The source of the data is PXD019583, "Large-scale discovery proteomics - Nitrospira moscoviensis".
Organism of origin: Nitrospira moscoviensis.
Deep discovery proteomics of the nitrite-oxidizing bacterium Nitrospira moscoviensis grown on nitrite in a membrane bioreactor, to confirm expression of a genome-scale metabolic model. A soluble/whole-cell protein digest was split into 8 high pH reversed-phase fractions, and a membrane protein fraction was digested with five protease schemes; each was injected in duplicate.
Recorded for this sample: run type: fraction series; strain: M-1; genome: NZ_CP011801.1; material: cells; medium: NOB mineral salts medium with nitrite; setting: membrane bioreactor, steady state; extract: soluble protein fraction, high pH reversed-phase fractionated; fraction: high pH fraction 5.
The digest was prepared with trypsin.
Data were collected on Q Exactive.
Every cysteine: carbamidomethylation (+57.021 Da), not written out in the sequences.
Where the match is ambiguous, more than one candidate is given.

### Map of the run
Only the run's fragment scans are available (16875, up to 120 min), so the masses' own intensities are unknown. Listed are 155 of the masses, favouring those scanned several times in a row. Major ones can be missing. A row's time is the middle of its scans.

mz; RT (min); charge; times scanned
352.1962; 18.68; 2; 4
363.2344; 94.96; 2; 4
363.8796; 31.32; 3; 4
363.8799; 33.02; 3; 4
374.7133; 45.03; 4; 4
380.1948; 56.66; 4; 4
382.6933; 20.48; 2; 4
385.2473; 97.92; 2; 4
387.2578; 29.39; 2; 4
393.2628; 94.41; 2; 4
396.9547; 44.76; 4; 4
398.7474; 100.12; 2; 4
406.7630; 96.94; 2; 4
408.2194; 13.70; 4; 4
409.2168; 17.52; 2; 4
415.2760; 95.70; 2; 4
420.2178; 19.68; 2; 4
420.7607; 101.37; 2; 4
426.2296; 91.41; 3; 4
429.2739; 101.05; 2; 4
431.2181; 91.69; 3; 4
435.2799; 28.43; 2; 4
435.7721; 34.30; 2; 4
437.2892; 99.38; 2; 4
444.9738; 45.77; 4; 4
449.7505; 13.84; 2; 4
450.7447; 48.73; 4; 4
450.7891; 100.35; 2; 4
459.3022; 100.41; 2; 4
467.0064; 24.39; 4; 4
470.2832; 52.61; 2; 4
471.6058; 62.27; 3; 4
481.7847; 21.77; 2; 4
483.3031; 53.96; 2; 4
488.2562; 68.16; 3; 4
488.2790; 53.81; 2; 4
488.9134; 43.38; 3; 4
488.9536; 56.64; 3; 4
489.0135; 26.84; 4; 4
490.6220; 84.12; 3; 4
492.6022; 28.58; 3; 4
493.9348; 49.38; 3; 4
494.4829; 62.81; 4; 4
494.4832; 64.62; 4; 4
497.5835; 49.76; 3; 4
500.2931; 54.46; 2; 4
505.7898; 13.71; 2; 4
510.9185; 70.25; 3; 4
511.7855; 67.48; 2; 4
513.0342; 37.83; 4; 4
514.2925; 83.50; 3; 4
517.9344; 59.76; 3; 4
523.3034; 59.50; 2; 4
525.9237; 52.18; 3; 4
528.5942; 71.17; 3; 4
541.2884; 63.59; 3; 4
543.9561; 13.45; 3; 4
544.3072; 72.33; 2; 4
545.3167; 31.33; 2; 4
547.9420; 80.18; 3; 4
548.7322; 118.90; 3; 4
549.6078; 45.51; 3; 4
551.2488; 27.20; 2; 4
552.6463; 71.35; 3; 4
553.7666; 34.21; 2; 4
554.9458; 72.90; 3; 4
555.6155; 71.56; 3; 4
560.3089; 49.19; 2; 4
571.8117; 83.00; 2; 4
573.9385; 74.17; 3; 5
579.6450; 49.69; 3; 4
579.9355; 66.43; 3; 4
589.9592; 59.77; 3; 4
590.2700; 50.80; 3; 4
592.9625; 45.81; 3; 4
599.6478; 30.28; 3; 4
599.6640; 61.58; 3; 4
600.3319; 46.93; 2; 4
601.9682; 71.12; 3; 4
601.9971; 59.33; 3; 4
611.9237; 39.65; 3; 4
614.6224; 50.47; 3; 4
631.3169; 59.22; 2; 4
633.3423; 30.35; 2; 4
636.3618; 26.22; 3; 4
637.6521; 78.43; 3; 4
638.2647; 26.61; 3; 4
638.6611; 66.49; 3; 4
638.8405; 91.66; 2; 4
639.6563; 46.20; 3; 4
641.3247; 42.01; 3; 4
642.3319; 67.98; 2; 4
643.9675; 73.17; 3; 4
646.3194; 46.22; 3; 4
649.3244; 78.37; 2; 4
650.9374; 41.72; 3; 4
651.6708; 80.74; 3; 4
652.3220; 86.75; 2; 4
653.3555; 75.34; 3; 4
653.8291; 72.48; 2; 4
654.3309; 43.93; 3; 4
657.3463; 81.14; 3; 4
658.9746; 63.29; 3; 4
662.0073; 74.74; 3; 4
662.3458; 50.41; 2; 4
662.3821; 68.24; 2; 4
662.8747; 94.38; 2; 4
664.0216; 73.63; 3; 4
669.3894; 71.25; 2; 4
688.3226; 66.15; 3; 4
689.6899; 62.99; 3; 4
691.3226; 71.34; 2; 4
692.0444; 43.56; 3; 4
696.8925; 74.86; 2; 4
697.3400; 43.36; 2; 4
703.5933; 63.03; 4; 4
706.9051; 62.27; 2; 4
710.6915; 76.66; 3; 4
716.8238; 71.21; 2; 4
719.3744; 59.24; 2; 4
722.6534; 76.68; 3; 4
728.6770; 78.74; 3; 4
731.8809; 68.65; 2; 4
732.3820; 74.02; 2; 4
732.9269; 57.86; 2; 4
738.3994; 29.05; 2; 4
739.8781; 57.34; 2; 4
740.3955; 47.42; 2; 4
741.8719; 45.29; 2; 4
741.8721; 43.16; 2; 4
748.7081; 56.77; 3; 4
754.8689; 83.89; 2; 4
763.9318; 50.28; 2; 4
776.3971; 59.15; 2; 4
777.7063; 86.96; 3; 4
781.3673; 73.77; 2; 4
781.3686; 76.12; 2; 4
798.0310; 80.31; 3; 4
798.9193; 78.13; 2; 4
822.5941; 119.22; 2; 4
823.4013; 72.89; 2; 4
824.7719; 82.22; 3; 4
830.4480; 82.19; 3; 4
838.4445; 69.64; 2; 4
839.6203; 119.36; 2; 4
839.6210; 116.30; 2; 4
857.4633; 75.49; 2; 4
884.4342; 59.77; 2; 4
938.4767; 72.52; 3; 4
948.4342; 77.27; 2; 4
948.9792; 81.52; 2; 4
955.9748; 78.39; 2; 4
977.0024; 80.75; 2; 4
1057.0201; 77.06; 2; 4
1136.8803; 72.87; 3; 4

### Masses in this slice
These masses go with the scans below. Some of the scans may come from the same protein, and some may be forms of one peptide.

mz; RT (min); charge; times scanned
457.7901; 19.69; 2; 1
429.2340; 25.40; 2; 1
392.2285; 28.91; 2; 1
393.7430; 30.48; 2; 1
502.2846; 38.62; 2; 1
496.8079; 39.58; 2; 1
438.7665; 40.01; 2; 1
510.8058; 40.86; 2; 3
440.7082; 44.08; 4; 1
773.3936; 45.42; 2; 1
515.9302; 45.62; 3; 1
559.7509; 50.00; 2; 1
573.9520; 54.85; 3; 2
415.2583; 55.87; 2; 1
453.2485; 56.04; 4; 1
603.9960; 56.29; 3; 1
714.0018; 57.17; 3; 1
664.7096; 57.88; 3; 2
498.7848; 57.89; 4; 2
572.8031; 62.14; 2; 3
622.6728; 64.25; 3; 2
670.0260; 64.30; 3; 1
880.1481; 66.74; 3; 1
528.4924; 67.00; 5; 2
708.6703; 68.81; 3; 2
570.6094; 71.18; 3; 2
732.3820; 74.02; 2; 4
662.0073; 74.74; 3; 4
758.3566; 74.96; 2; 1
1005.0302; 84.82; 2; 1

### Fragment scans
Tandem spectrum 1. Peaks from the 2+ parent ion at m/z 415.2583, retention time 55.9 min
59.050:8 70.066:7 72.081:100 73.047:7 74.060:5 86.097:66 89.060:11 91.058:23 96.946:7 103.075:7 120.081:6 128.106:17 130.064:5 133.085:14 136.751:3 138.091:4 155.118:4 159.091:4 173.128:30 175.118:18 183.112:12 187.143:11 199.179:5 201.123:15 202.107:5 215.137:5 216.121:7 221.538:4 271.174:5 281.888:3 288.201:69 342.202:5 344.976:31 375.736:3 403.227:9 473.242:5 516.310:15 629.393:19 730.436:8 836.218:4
Sequences that fit:
#1 VTLLDLR (99%)
Fragment matches:
mz,ion
72.08,imm V
74.06,imm T
86.10,imm L/I
173.13,a2
175.12,y1
183.11,b2-H2O
187.14,internal-TL-CO
201.12,b2
215.14,internal-TL
271.17,y2-NH3
288.20,y2
342.20,internal-LLD
403.23,y3
516.31,y4
629.39,y5
730.44,y6

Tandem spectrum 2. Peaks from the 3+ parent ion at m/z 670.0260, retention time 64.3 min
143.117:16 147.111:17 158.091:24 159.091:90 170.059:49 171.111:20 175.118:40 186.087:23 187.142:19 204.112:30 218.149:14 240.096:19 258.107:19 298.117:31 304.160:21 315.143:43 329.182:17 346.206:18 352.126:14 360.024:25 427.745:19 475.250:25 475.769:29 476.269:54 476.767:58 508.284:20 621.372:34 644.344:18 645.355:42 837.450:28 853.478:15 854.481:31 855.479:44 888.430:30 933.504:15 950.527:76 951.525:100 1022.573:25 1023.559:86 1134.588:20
Sequences that fit:
#1 IGVTHITLDVANEGIEQAK (99%)
Fragment matches:
mz,ion
143.12,a2
147.11,y1
171.11,b2
218.15,y2
329.18,y3-NH3
346.21,y3
475.25,y4
475.77,b9^2
508.28,b5
621.37,b6
645.36,y6
888.43,y8
950.53,b9

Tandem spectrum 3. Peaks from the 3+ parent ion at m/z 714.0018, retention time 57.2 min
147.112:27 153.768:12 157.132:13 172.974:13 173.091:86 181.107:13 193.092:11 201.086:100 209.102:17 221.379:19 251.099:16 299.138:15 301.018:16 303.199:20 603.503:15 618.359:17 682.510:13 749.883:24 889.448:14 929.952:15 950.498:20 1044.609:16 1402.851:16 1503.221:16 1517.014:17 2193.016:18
Sequences that fit:
#1 AEVDYGFAEAHTTM(ox)GQIGVK (60%)
Fragment matches:
mz,ion
147.11,y1
173.09,a2
181.11,internal-AH-CO
201.09,b2
209.10,internal-AH
303.20,y3
950.50,y9

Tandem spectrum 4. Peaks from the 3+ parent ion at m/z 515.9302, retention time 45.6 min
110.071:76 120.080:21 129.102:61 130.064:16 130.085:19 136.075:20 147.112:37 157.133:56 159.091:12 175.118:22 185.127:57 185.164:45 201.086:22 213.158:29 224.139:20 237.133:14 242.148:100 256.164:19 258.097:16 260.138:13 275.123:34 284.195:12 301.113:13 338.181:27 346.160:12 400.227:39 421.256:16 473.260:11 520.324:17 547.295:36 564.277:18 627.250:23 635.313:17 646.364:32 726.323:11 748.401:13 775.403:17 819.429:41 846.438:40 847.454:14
Sequences that fit:
#1 HVLAVTQAVCEYR (99%)
Fragment matches:
mz,ion
110.07,imm H
136.08,imm Y
175.12,y1
237.13,b2
284.20,internal-VLA
338.18,y2
421.26,b4
520.32,b5
627.25,y4
726.32,y5
Probably co-isolated: ALAEVFPAGR/2 at m/z 515.79, with b2 185.13, b3 256.16, y4 400.23, y5 547.30, y6 646.36, y7 775.40, y8 846.44

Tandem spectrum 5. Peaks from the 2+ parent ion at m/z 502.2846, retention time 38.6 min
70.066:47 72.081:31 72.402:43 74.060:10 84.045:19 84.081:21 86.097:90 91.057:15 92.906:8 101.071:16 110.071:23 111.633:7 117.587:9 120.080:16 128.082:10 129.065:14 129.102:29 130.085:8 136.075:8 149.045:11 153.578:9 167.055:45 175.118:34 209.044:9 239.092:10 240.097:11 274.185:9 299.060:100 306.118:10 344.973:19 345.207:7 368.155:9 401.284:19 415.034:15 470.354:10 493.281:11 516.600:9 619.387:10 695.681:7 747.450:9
Sequences that fit:
#1 QQQAFLLR (98%)
Fragment matches:
mz,ion
84.05,imm Q-NH3
86.10,imm L/I
101.07,a1
120.08,imm F
175.12,y1
240.10,b2-NH3
368.16,b3-NH3
401.28,y3
493.28,precursor-H2O^2
619.39,y5
747.45,y6

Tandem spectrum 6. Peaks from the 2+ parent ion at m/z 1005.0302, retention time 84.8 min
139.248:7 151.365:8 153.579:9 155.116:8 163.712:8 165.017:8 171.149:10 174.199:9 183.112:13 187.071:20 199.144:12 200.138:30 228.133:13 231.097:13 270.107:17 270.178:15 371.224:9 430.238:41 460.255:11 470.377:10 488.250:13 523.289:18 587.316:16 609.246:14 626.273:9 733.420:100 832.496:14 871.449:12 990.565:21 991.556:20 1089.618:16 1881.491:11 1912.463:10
Sequences that fit:
#1 QVGETEYLVSAVPLGGYVK (90%)
Fragment matches:
mz,ion
187.07,internal-GE
200.14,a2
228.13,b2
231.10,internal-ET
488.25,internal-PLGGY
523.29,y5
587.32,internal-PLGGYV
626.27,b6-H2O
733.42,y7
832.50,y8
990.57,y10
1089.62,y11

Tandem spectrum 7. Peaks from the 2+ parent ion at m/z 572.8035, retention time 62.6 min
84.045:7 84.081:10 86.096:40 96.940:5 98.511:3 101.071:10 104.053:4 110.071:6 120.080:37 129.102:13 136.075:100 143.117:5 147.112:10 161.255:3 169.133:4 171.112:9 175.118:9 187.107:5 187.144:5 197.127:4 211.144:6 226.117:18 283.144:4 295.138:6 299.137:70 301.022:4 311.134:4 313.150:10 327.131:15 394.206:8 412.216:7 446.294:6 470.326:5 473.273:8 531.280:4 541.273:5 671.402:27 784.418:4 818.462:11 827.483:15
Sequences that fit:
#1 YYFPQSVLK (98%)
Fragment matches:
mz,ion
84.05,imm Q-NH3
84.08,imm K-NH3
86.10,imm L/I
101.07,imm Q
120.08,imm F
129.10,y1-H2O
136.08,imm Y
147.11,y1
187.11,internal-SV
226.12,internal-PQ
283.14,internal-YF-CO
295.14,internal-PQS-H2O
299.14,a2
311.13,internal-YF
313.15,internal-PQS
327.13,b2
412.22,internal-PQSV
446.29,y4
671.40,y6

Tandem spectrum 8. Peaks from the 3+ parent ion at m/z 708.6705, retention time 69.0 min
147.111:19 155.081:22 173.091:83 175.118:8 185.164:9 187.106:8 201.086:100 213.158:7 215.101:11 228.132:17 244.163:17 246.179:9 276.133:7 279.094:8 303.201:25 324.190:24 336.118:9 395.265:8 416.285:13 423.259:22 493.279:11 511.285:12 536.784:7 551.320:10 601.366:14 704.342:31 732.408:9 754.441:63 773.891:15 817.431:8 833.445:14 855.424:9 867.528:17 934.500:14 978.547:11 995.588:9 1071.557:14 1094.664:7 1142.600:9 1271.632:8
Sequences that fit:
#1 AEVDYGFAEAHTTMGQIGVK (99%)
Fragment matches:
mz,ion
147.11,y1
173.09,a2
187.11,internal-VD-CO
201.09,b2
215.10,internal-VD
246.18,y2
276.13,internal-GFA
279.09,internal-DY
303.20,y3
336.12,internal-DYG
416.29,y4
601.37,y6
732.41,y7
773.89,y15^2
833.45,y8
855.42,y16^2
934.50,y9
1071.56,y10
1142.60,y11
1271.63,y12

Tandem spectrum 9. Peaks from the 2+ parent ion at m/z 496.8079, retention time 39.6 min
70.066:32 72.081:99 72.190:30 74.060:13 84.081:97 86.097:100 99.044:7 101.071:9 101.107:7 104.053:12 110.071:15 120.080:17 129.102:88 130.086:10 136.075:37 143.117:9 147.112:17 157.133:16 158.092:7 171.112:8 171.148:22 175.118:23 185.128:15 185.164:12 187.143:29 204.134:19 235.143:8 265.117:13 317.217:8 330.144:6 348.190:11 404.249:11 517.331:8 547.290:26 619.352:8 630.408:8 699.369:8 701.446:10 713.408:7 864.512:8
Sequences that fit:
#1 KYAILSLGK (99%)
Fragment matches:
mz,ion
84.08,imm K-NH3
86.10,imm L/I
101.11,a1
129.10,y1-H2O
130.09,y1-NH3
136.08,imm Y
147.11,y1
204.13,y2
317.22,y3
348.19,internal-YAI
404.25,y4
517.33,y5
630.41,y6
701.45,y7
864.51,y8

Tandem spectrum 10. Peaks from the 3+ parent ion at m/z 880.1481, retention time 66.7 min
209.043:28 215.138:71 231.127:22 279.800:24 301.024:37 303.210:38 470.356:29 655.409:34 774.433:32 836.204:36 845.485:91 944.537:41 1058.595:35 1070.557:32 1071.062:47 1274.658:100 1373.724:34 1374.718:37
Sequences that fit:
#1 EIKKPELDAQLVSENVATQLEKR (90%)
Fragment matches:
mz,ion
215.14,a2
303.21,y2
774.43,y6
845.49,y7
944.54,y8
1058.60,y9
1070.56,y19^2
1071.06,y19^2+i
1274.66,y11
1373.72,y12
1374.72,y12+i

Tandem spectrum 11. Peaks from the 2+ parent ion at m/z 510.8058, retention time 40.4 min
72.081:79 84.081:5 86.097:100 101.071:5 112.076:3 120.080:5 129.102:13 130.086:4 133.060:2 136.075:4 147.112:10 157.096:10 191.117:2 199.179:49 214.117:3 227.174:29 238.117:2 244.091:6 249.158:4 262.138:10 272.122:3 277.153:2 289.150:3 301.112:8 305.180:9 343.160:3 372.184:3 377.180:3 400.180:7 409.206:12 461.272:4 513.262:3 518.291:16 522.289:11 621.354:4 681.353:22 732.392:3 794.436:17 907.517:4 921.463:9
Sequences that fit:
#1 ILIYGK(fo)GTK (90%)
Fragment matches:
mz,ion
84.08,imm K-NH3
86.10,imm L/I
129.10,y1-H2O
130.09,y1-NH3
136.08,imm Y
147.11,y1
199.18,a2
214.12,internal-GK(fo)
227.17,b2
249.16,internal-IY-CO
277.15,internal-IY
305.18,y3
372.18,internal-GK(fo)GT
377.18,internal-YGK(fo)
461.27,y4
518.29,y5
681.35,y6
794.44,y7
907.52,y8

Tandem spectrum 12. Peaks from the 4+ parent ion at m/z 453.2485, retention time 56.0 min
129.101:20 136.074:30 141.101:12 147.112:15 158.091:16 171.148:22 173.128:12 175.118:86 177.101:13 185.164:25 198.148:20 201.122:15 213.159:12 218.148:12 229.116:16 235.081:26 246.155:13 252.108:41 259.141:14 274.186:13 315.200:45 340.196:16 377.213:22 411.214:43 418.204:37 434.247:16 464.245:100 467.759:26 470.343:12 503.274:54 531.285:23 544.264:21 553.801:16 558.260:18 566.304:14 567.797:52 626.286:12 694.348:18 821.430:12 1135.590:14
Sequences that fit:
#1 VELGRHELAEIVSTTR (99%)
Fragment matches:
mz,ion
158.09,y1-NH3
175.12,y1
185.16,internal-IV-CO
201.12,a2
213.16,internal-IV
229.12,b2
259.14,y2-NH3
377.21,y3
411.21,b7^2
464.25,y4
467.76,b8^2
503.27,b9^2
567.80,b10^2
821.43,b7

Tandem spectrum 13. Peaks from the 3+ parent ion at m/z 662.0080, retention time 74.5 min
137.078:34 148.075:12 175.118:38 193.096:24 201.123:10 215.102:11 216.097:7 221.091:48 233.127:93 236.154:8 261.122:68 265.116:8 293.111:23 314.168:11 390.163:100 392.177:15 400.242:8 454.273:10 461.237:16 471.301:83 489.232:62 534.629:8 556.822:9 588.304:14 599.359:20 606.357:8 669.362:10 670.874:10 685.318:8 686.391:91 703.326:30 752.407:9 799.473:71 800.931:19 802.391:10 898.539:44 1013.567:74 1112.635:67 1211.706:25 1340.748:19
Sequences that fit:
#1 YGYPYEVVDVLSQPAKR (99%)
Fragment matches:
mz,ion
175.12,y1
193.10,a2
201.12,internal-LS
215.10,internal-VD
216.10,internal-SQ
221.09,b2
233.13,internal-YP-CO
236.15,y4^2
261.12,internal-YP
265.12,internal-YE-CO
293.11,internal-YE
314.17,internal-VVD
390.16,internal-PYE
392.18,internal-YEV
400.24,y7^2
454.27,y4-NH3
471.30,y4
489.23,internal-PYEV
556.82,y10^2
599.36,y5
606.36,y11^2
669.36,y6-NH3
670.87,y12^2
686.39,y6
703.33,internal-PYEVVD
752.41,y13^2
799.47,y7
800.93,y14^2
898.54,y8
1013.57,y9
1112.64,y10
1211.71,y11
1340.75,y12

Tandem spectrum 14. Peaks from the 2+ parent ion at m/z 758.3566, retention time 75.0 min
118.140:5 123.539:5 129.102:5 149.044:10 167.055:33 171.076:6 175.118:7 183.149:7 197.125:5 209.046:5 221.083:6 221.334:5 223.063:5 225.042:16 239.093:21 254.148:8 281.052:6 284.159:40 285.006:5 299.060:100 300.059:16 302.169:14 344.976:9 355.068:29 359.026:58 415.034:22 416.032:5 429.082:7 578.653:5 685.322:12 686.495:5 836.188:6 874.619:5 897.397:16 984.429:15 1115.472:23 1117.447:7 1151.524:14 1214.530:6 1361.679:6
Sequences that fit:
#1 STLVMSPDSEFFR (99%)
Fragment matches:
mz,ion
171.08,b2-H2O
175.12,y1
284.16,b3-H2O
302.17,b3
685.32,y5
897.40,y7
984.43,y8
1115.47,y9
1214.53,y10

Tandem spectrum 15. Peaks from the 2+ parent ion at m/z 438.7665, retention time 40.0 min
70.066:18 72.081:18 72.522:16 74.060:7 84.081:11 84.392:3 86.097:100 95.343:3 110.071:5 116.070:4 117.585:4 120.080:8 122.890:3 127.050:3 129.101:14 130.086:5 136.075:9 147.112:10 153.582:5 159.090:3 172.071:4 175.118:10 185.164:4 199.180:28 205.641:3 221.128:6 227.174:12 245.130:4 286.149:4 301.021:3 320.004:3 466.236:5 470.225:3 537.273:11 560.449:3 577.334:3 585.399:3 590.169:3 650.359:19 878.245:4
Sequences that fit:
#1 LLLAYQR (95%)
Fragment matches:
mz,ion
86.10,imm L/I
136.08,imm Y
175.12,y1
199.18,a2
227.17,b2
286.15,y2-NH3
466.24,y3
537.27,y4
650.36,y5

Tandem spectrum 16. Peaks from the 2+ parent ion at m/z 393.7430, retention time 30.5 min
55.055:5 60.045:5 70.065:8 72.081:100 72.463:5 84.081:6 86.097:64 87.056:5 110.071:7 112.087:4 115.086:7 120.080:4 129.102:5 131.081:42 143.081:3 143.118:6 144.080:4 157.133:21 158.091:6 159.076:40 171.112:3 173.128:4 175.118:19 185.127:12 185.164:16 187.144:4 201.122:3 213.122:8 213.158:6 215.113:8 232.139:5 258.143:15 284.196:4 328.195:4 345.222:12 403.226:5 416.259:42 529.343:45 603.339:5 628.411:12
Sequences that fit:
#1 SAVLALGR (99%)
Fragment matches:
mz,ion
60.05,a1
72.08,imm V
86.10,imm L/I
112.09,imm R-NH3
131.08,a2
143.12,internal-AV-CO
157.13,internal-LA-CO
158.09,y1-NH3
159.08,b2
171.11,internal-AV
175.12,y1
185.13,internal-LA
185.16,internal-VL-CO
213.16,internal-VL
215.11,y2-NH3
232.14,y2
258.14,b3
284.20,internal-AVL
328.20,y3-NH3
345.22,y3
416.26,y4
529.34,y5
628.41,y6

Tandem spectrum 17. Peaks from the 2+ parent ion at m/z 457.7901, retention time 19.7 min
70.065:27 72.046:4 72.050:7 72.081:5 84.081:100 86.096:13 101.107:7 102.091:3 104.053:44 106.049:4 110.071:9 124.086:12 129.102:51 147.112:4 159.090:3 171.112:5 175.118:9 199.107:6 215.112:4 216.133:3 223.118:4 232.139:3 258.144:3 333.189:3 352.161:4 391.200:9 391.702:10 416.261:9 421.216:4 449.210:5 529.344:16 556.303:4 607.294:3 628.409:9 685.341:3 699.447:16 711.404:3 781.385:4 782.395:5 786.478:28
Against scan 16, this peptide measures about 128.09 Da heavier. Shared peaks include that scan's y1, y2, y4, y5 and y6.
Sequences that fit:
#1 KSAVLALGR (99%)
Fragment matches:
mz,ion
72.08,imm V
84.08,imm K-NH3
86.10,imm L/I
101.11,a1
175.12,y1
199.11,b2-NH3
215.11,y2-NH3
216.13,b2
232.14,y2
258.14,internal-SAV
416.26,y4
529.34,y5
628.41,y6
699.45,y7
786.48,y8

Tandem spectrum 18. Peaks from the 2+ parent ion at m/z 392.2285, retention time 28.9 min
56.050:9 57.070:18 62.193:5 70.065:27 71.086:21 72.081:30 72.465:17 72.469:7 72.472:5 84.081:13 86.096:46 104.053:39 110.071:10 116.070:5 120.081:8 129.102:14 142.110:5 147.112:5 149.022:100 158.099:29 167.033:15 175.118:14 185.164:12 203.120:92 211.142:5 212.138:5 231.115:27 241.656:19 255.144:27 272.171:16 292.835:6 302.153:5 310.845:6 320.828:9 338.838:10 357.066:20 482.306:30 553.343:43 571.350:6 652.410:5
Sequences that fit:
#1 MVAPLPR (99%)
Fragment matches:
mz,ion
70.07,imm P
72.08,imm V
86.10,imm L/I
104.05,imm M
175.12,y1
203.12,a2
211.14,internal-PL
231.12,b2
241.66,y4^2
255.14,y2-NH3
272.17,y2
302.15,b3
482.31,y4
553.34,y5
652.41,y6

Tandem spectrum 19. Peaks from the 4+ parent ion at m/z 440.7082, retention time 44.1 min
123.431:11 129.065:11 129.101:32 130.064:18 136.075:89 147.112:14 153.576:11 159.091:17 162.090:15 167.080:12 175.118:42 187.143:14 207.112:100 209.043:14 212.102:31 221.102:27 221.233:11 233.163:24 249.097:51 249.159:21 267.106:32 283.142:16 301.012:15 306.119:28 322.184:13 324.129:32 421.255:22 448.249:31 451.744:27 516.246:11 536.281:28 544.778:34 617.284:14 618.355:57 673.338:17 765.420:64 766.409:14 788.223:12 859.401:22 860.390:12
Sequences that fit:
#1 FIEHPNYGEHDVFR (99%)
Fragment matches:
mz,ion
136.08,imm Y
175.12,y1
233.16,a2
306.12,internal-GEH-H2O
322.18,y2
324.13,internal-GEH
421.26,y3
536.28,y4
617.28,y10^2
673.34,y5
859.40,y7

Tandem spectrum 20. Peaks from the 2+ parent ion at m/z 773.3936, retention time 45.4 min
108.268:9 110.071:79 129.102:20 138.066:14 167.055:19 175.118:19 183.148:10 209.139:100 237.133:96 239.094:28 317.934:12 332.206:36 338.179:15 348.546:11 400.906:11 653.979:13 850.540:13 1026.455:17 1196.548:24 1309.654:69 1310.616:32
Same neutral mass as scan 4, at another charge and at about the same time. The peaks in common include scan 4's b2, y1 and y2.
Sequences that fit:
#1 HVLAVTQAVCEYR (90%)
Fragment matches:
mz,ion
110.07,imm H
175.12,y1
209.14,a2
237.13,b2
332.21,b3-H2O
338.18,y2
1026.46,y8
1196.55,y10
1309.65,y11

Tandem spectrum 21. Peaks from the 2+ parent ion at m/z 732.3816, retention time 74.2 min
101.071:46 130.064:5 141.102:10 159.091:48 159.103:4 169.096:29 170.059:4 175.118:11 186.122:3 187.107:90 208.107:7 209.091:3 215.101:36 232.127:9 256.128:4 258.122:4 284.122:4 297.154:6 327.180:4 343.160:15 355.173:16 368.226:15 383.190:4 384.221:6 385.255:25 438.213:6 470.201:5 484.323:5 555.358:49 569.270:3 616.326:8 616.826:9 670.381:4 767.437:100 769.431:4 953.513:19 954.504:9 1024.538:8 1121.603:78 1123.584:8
Sequences that fit:
#1 DVQPAWPDAVPLR (99%)
Fragment matches:
mz,ion
101.07,imm Q
141.10,internal-PA-CO
159.09,imm W
169.10,internal-PA
175.12,y1
187.11,a2
215.10,b2
258.12,internal-AW
284.12,internal-PDA
297.15,internal-QPA
327.18,y6-NH3^2
343.16,b3
355.17,internal-PAW
368.23,y3-NH3
383.19,internal-PDAV
384.22,y7^2
385.26,y3
470.20,internal-AWPD
484.32,y4
555.36,y5
616.33,y11-H2O^2
616.83,y11-NH3^2
670.38,y6
767.44,y7
953.51,y8
1121.60,y10

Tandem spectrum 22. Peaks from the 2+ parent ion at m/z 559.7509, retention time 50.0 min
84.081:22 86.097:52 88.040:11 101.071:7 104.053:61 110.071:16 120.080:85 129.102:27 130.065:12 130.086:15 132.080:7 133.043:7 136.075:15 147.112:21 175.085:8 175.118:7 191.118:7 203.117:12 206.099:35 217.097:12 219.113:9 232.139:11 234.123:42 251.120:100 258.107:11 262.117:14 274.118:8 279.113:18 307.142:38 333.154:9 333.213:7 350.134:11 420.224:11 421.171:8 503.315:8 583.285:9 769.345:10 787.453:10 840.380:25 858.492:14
Sequences that fit:
#1 MFAGEYLCK (99%)
Fragment matches:
mz,ion
84.08,imm K-NH3
86.10,imm L/I
104.05,imm M
120.08,imm F
129.10,y1-H2O
130.09,y1-NH3
133.04,imm C(cam)
136.08,imm Y
147.11,y1
251.12,a2
258.11,internal-AGE
274.12,internal-LC
279.11,b2
307.14,y2
350.13,internal-GEY
420.22,y3
421.17,internal-AGEY
583.29,y4
769.35,y6
840.38,y7
Probably co-isolated: NFAGVQGLSVK/2 at m/z 560.31, with b2 262.12, b3 333.15, y3 333.21, y5 503.32, y9 858.49

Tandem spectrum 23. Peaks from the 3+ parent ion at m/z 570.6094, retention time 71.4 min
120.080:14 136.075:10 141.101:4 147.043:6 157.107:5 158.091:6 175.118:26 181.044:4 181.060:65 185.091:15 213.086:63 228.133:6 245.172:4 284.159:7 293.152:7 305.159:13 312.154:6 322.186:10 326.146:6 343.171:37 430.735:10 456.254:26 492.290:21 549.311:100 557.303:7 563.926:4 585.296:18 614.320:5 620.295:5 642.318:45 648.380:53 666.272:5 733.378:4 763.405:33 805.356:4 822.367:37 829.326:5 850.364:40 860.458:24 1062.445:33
Sequences that fit: unassigned

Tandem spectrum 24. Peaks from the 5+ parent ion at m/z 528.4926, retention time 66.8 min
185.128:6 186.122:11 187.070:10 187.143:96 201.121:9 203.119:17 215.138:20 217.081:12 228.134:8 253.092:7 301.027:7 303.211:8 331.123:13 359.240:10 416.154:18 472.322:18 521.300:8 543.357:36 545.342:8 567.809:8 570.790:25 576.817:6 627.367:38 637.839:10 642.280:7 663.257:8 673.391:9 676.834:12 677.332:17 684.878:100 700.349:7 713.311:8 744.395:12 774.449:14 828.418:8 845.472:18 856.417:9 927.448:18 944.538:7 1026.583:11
Same neutral mass as scan 10, at another charge and at about the same time. The peaks in common include that scan's y2, y6, y7 and y8.
Sequences that fit:
#1 EIKKPELDAQLVSENVATQLEKR (90%)
Fragment matches:
mz,ion
215.14,a2
303.21,y2
545.34,y4
567.81,b10-H2O^2
576.82,b10^2
637.84,y11^2
673.39,y5
774.45,y6
845.47,y7
944.54,y8

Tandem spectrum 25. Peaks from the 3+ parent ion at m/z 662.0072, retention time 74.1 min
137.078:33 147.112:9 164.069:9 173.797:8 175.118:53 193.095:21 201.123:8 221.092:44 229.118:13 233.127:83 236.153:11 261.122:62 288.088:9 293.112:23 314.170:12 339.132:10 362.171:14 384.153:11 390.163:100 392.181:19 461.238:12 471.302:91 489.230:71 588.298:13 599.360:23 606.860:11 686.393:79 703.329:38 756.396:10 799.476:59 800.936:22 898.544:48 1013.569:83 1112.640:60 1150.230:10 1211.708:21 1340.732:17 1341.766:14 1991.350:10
The same precursor as scan 13 and at about the same time. The peaks in common include that scan's y5, y6, y7, y8, y9, y10, y11 and y14^2.
Sequences that fit:
#1 YGYPYEVVDVLSQPAKR (99%)
Fragment matches:
mz,ion
175.12,y1
193.10,a2
201.12,internal-LS
221.09,b2
229.12,internal-EV
233.13,internal-YP-CO
236.15,y4^2
261.12,internal-YP
293.11,internal-YE
314.17,internal-VVD
384.15,b3
390.16,internal-PYE
392.18,internal-YEV
471.30,y4
489.23,internal-PYEV
588.30,internal-PYEVV
599.36,y5
686.39,y6
703.33,internal-PYEVVD
799.48,y7
800.94,y14^2
898.54,y8
1013.57,y9
1112.64,y10
1211.71,y11

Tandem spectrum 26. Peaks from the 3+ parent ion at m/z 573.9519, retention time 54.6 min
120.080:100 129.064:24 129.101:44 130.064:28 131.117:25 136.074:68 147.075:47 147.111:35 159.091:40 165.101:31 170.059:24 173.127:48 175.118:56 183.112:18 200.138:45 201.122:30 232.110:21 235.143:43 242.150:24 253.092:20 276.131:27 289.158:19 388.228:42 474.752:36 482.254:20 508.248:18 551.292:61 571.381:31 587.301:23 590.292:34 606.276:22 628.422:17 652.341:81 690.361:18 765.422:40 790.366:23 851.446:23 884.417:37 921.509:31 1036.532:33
Sequences that fit:
#1 SSLCVHDGVLTYVNR (98%)
Fragment matches:
mz,ion
136.07,imm Y
147.08,a2
175.12,y1
289.16,y2
388.23,y3
551.29,y4
587.30,y10^2
652.34,y5
765.42,y6
921.51,y8
1036.53,y9

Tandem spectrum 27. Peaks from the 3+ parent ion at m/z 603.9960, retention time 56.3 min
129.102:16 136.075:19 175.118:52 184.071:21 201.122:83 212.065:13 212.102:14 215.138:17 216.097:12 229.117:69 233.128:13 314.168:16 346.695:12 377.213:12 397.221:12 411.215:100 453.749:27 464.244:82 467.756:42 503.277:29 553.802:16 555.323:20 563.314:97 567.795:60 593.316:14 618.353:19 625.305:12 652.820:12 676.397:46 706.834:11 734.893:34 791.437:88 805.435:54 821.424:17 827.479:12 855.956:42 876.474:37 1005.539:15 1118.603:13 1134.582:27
Same neutral mass as scan 12, at another charge and at about the same time. Recurring here: scan 12's b7, b7^2, b8^2, b9^2, b10^2, y1, y3 and y4.
Sequences that fit:
#1 VELGRHELAEIVSTTR (99%)
Fragment matches:
mz,ion
175.12,y1
201.12,a2
229.12,b2
314.17,internal-ELA
346.70,b6^2
377.21,y3
411.22,b7^2
464.24,y4
467.76,b8^2
503.28,b9^2
555.32,b5
563.31,y5
567.80,b10^2
676.40,y6
734.89,y13^2
791.44,y14^2
805.44,y7
821.42,b7
855.96,y15^2
876.47,y8
1005.54,b9
1118.60,y10
1134.58,b10

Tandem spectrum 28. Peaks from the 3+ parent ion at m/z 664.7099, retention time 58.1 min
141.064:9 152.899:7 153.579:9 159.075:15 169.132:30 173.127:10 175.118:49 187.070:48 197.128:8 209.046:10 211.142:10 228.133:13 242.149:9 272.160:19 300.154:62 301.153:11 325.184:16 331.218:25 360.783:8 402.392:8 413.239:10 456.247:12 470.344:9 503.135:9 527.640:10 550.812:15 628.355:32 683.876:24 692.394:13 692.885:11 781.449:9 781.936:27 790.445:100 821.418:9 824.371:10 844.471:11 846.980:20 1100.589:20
Sequences that fit:
#1 GELLPVQPLKAESALDRR (90%)
Fragment matches:
mz,ion
159.08,a2
169.13,internal-PV-CO
175.12,y1
187.07,b2
197.13,internal-PV
211.14,internal-LP
228.13,internal-VQ
272.16,a3
300.15,b3
325.18,internal-PVQ
331.22,y2
413.24,b4
628.36,y11^2
683.88,y12-NH3^2
781.94,y14-NH3^2
790.45,y14^2
846.98,y15^2

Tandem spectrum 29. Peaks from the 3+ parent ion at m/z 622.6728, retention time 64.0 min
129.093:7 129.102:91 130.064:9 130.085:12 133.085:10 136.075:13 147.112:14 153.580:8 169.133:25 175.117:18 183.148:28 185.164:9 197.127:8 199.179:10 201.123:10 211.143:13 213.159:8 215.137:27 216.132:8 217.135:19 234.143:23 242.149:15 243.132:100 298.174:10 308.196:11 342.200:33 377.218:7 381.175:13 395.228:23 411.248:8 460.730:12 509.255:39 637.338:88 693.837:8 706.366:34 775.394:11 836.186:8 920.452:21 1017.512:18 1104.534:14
Sequences that fit:
#1 IEVLPPISPPADPEHVR (99%)
Fragment matches:
mz,ion
175.12,y1
183.15,internal-LP-CO
185.16,internal-VL-CO
201.12,internal-IS
211.14,internal-LP
213.16,internal-VL
215.14,a2
243.13,b2
298.17,internal-PIS
308.20,internal-LPP
342.20,b3
381.18,internal-PPAD
395.23,internal-PPIS
411.25,y3
460.73,y8^2
509.26,y9^2
637.34,y5
706.37,y13^2
920.45,y8
1017.51,y9
1104.53,y10

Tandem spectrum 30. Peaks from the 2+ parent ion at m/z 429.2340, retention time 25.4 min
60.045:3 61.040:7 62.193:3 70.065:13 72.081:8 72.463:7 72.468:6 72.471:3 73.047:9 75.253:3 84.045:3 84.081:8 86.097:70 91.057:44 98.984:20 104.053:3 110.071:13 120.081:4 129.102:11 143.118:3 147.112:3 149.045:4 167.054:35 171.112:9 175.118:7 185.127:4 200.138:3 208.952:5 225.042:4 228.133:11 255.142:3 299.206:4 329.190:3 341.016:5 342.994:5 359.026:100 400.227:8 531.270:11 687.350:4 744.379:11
Sequences that fit:
#1 LGGVMAGPR (99%)
Fragment matches:
mz,ion
70.07,imm P
72.08,imm V
86.10,imm L/I
104.05,imm M
143.12,a2
171.11,b2
175.12,y1
200.14,a3
228.13,b3
255.14,y2-NH3
329.19,y3
400.23,y4
531.27,y5
687.35,y7
744.38,y8

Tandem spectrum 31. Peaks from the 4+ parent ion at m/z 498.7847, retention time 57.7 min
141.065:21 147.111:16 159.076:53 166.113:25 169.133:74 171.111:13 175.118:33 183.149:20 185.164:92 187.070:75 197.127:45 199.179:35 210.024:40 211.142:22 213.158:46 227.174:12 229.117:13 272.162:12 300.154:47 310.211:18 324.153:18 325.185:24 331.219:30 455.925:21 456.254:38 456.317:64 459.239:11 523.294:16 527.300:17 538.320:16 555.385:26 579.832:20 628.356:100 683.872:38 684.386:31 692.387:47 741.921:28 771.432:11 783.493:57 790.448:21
Same neutral mass as scan 28, at another charge and at about the same time. The peaks in common include that scan's b2, b3, y1, y2, y11^2 and y14^2.
Sequences that fit:
#1 GELLPVQPLKAESALDRR (99%)
Fragment matches:
mz,ion
159.08,a2
166.11,y2^2
169.13,internal-PV-CO
175.12,y1
183.15,internal-LP-CO
187.07,b2
197.13,internal-PV
199.18,internal-LL-CO
211.14,internal-LP
227.17,internal-LL
229.12,internal-LD
272.16,a3
300.15,b3
310.21,internal-LPV
325.19,internal-PVQ
331.22,y2
456.25,internal-ALDR
459.24,y8^2
523.29,y9^2
527.30,y14^3
579.83,y10^2
628.36,y11^2
683.87,y12-NH3^2
692.39,y12^2
741.92,y13^2
790.45,y14^2

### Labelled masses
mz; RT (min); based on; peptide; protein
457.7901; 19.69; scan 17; KSAVLALGR; HEAT repeat domain-containing protein (A0A0K2G9J4)
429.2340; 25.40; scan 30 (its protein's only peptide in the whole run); LGGVMAGPR; waaA (rests on one peptide)
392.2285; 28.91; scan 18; MVAPLPR; Uncharacterized protein (A0A0K2G9D2)
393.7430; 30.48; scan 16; SAVLALGR; HEAT repeat domain-containing protein (A0A0K2G9J4)
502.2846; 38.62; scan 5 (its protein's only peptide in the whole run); QQQAFLLR; Putative RNA polymerase sigma-E factor (A0A0K2GJ30) (rests on one peptide)
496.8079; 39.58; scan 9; KYAILSLGK; HEAT repeat domain-containing protein (A0A0K2G9J4)
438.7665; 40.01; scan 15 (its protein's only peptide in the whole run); LLLAYQR; CYTH and CHAD domain-containing protein (A0A0K2GJH4) (rests on one peptide)
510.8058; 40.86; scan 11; ILIYGK(fo)GTK; grxD
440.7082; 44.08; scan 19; FIEHPNYGEHDVFR; Uncharacterized protein (A0A0K2G9D2)
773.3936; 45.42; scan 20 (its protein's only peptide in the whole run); HVLAVTQAVCEYR; pgm (rests on one peptide)
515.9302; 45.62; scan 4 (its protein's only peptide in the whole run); HVLAVTQAVCEYR; pgm (rests on one peptide)
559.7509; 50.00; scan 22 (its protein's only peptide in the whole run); MFAGEYLCK; mraZ (rests on one peptide)
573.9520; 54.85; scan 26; SSLCVHDGVLTYVNR; Uncharacterized protein (A0A0K2G9G9)
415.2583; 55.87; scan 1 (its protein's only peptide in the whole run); VTLLDLR; Putative Response regulator, CheY-like (A0A0K2GIW9) (rests on one peptide)
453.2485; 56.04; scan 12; VELGRHELAEIVSTTR; hflC
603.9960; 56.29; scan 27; VELGRHELAEIVSTTR; hflC
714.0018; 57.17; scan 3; AEVDYGFAEAHTTM(ox)GQIGVK (uncertain); rpsC, if the peptide is right
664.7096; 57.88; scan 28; GELLPVQPLKAESALDRR; rpsC
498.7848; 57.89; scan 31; GELLPVQPLKAESALDRR; rpsC
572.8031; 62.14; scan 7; YYFPQSVLK; nuoI
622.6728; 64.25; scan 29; IEVLPPISPPADPEHVR; folE
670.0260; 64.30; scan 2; IGVTHITLDVANEGIEQAK; Putative Universal stress protein UspA (Modular protein) (A0A0K2G7V8)
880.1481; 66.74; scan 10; EIKKPELDAQLVSENVATQLEKR; rpsC
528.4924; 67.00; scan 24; EIKKPELDAQLVSENVATQLEKR; rpsC
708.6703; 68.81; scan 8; AEVDYGFAEAHTTMGQIGVK; rpsC
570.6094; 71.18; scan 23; unassigned; -
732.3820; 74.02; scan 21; DVQPAWPDAVPLR; Uncharacterized protein (A0A0K2G9G9)
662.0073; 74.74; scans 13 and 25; YGYPYEVVDVLSQPAKR; grxD
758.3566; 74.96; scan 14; STLVMSPDSEFFR; hflC
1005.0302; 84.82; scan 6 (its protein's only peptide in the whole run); QVGETEYLVSAVPLGGYVK; ecfE (rests on one peptide)

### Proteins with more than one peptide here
- Scans 8, 10, 24, 28 and 31: 3 peptides of Small ribosomal subunit protein uS3 (rpsC, A0A0K2G9M2). These scans cover residues 104-126, 179-198 and 204-221 of its 223 residues. Scan 3 may belong here too.
- Scans 9, 16 and 17: 3 peptides of HEAT repeat domain-containing protein (NITMOv2_1179, A0A0K2G9J4). These scans cover residues 132-140 and 191-199 of its 274 residues.
- Scans 11, 13 and 25: 2 peptides of Glutaredoxin (grxD, A0A0K2GHQ0). These scans cover residues 18-26 and 44-60 of its 107 residues.
- Scans 12, 14 and 27: 2 peptides of Protein HflC (hflC, A0A0K2GHW4). These scans cover residues 126-141 and 269-281 of its 286 residues.
- Scans 18 and 19: 2 peptides of Uncharacterized protein (NITMOv2_0781, A0A0K2G9D2). These scans cover residues 160-166 and 382-395 of its 470 residues.
- Scans 21 and 26: 2 peptides of Uncharacterized protein (NITMOv2_1154, A0A0K2G9G9). These scans cover residues 104-118 and 244-256 of its 364 residues.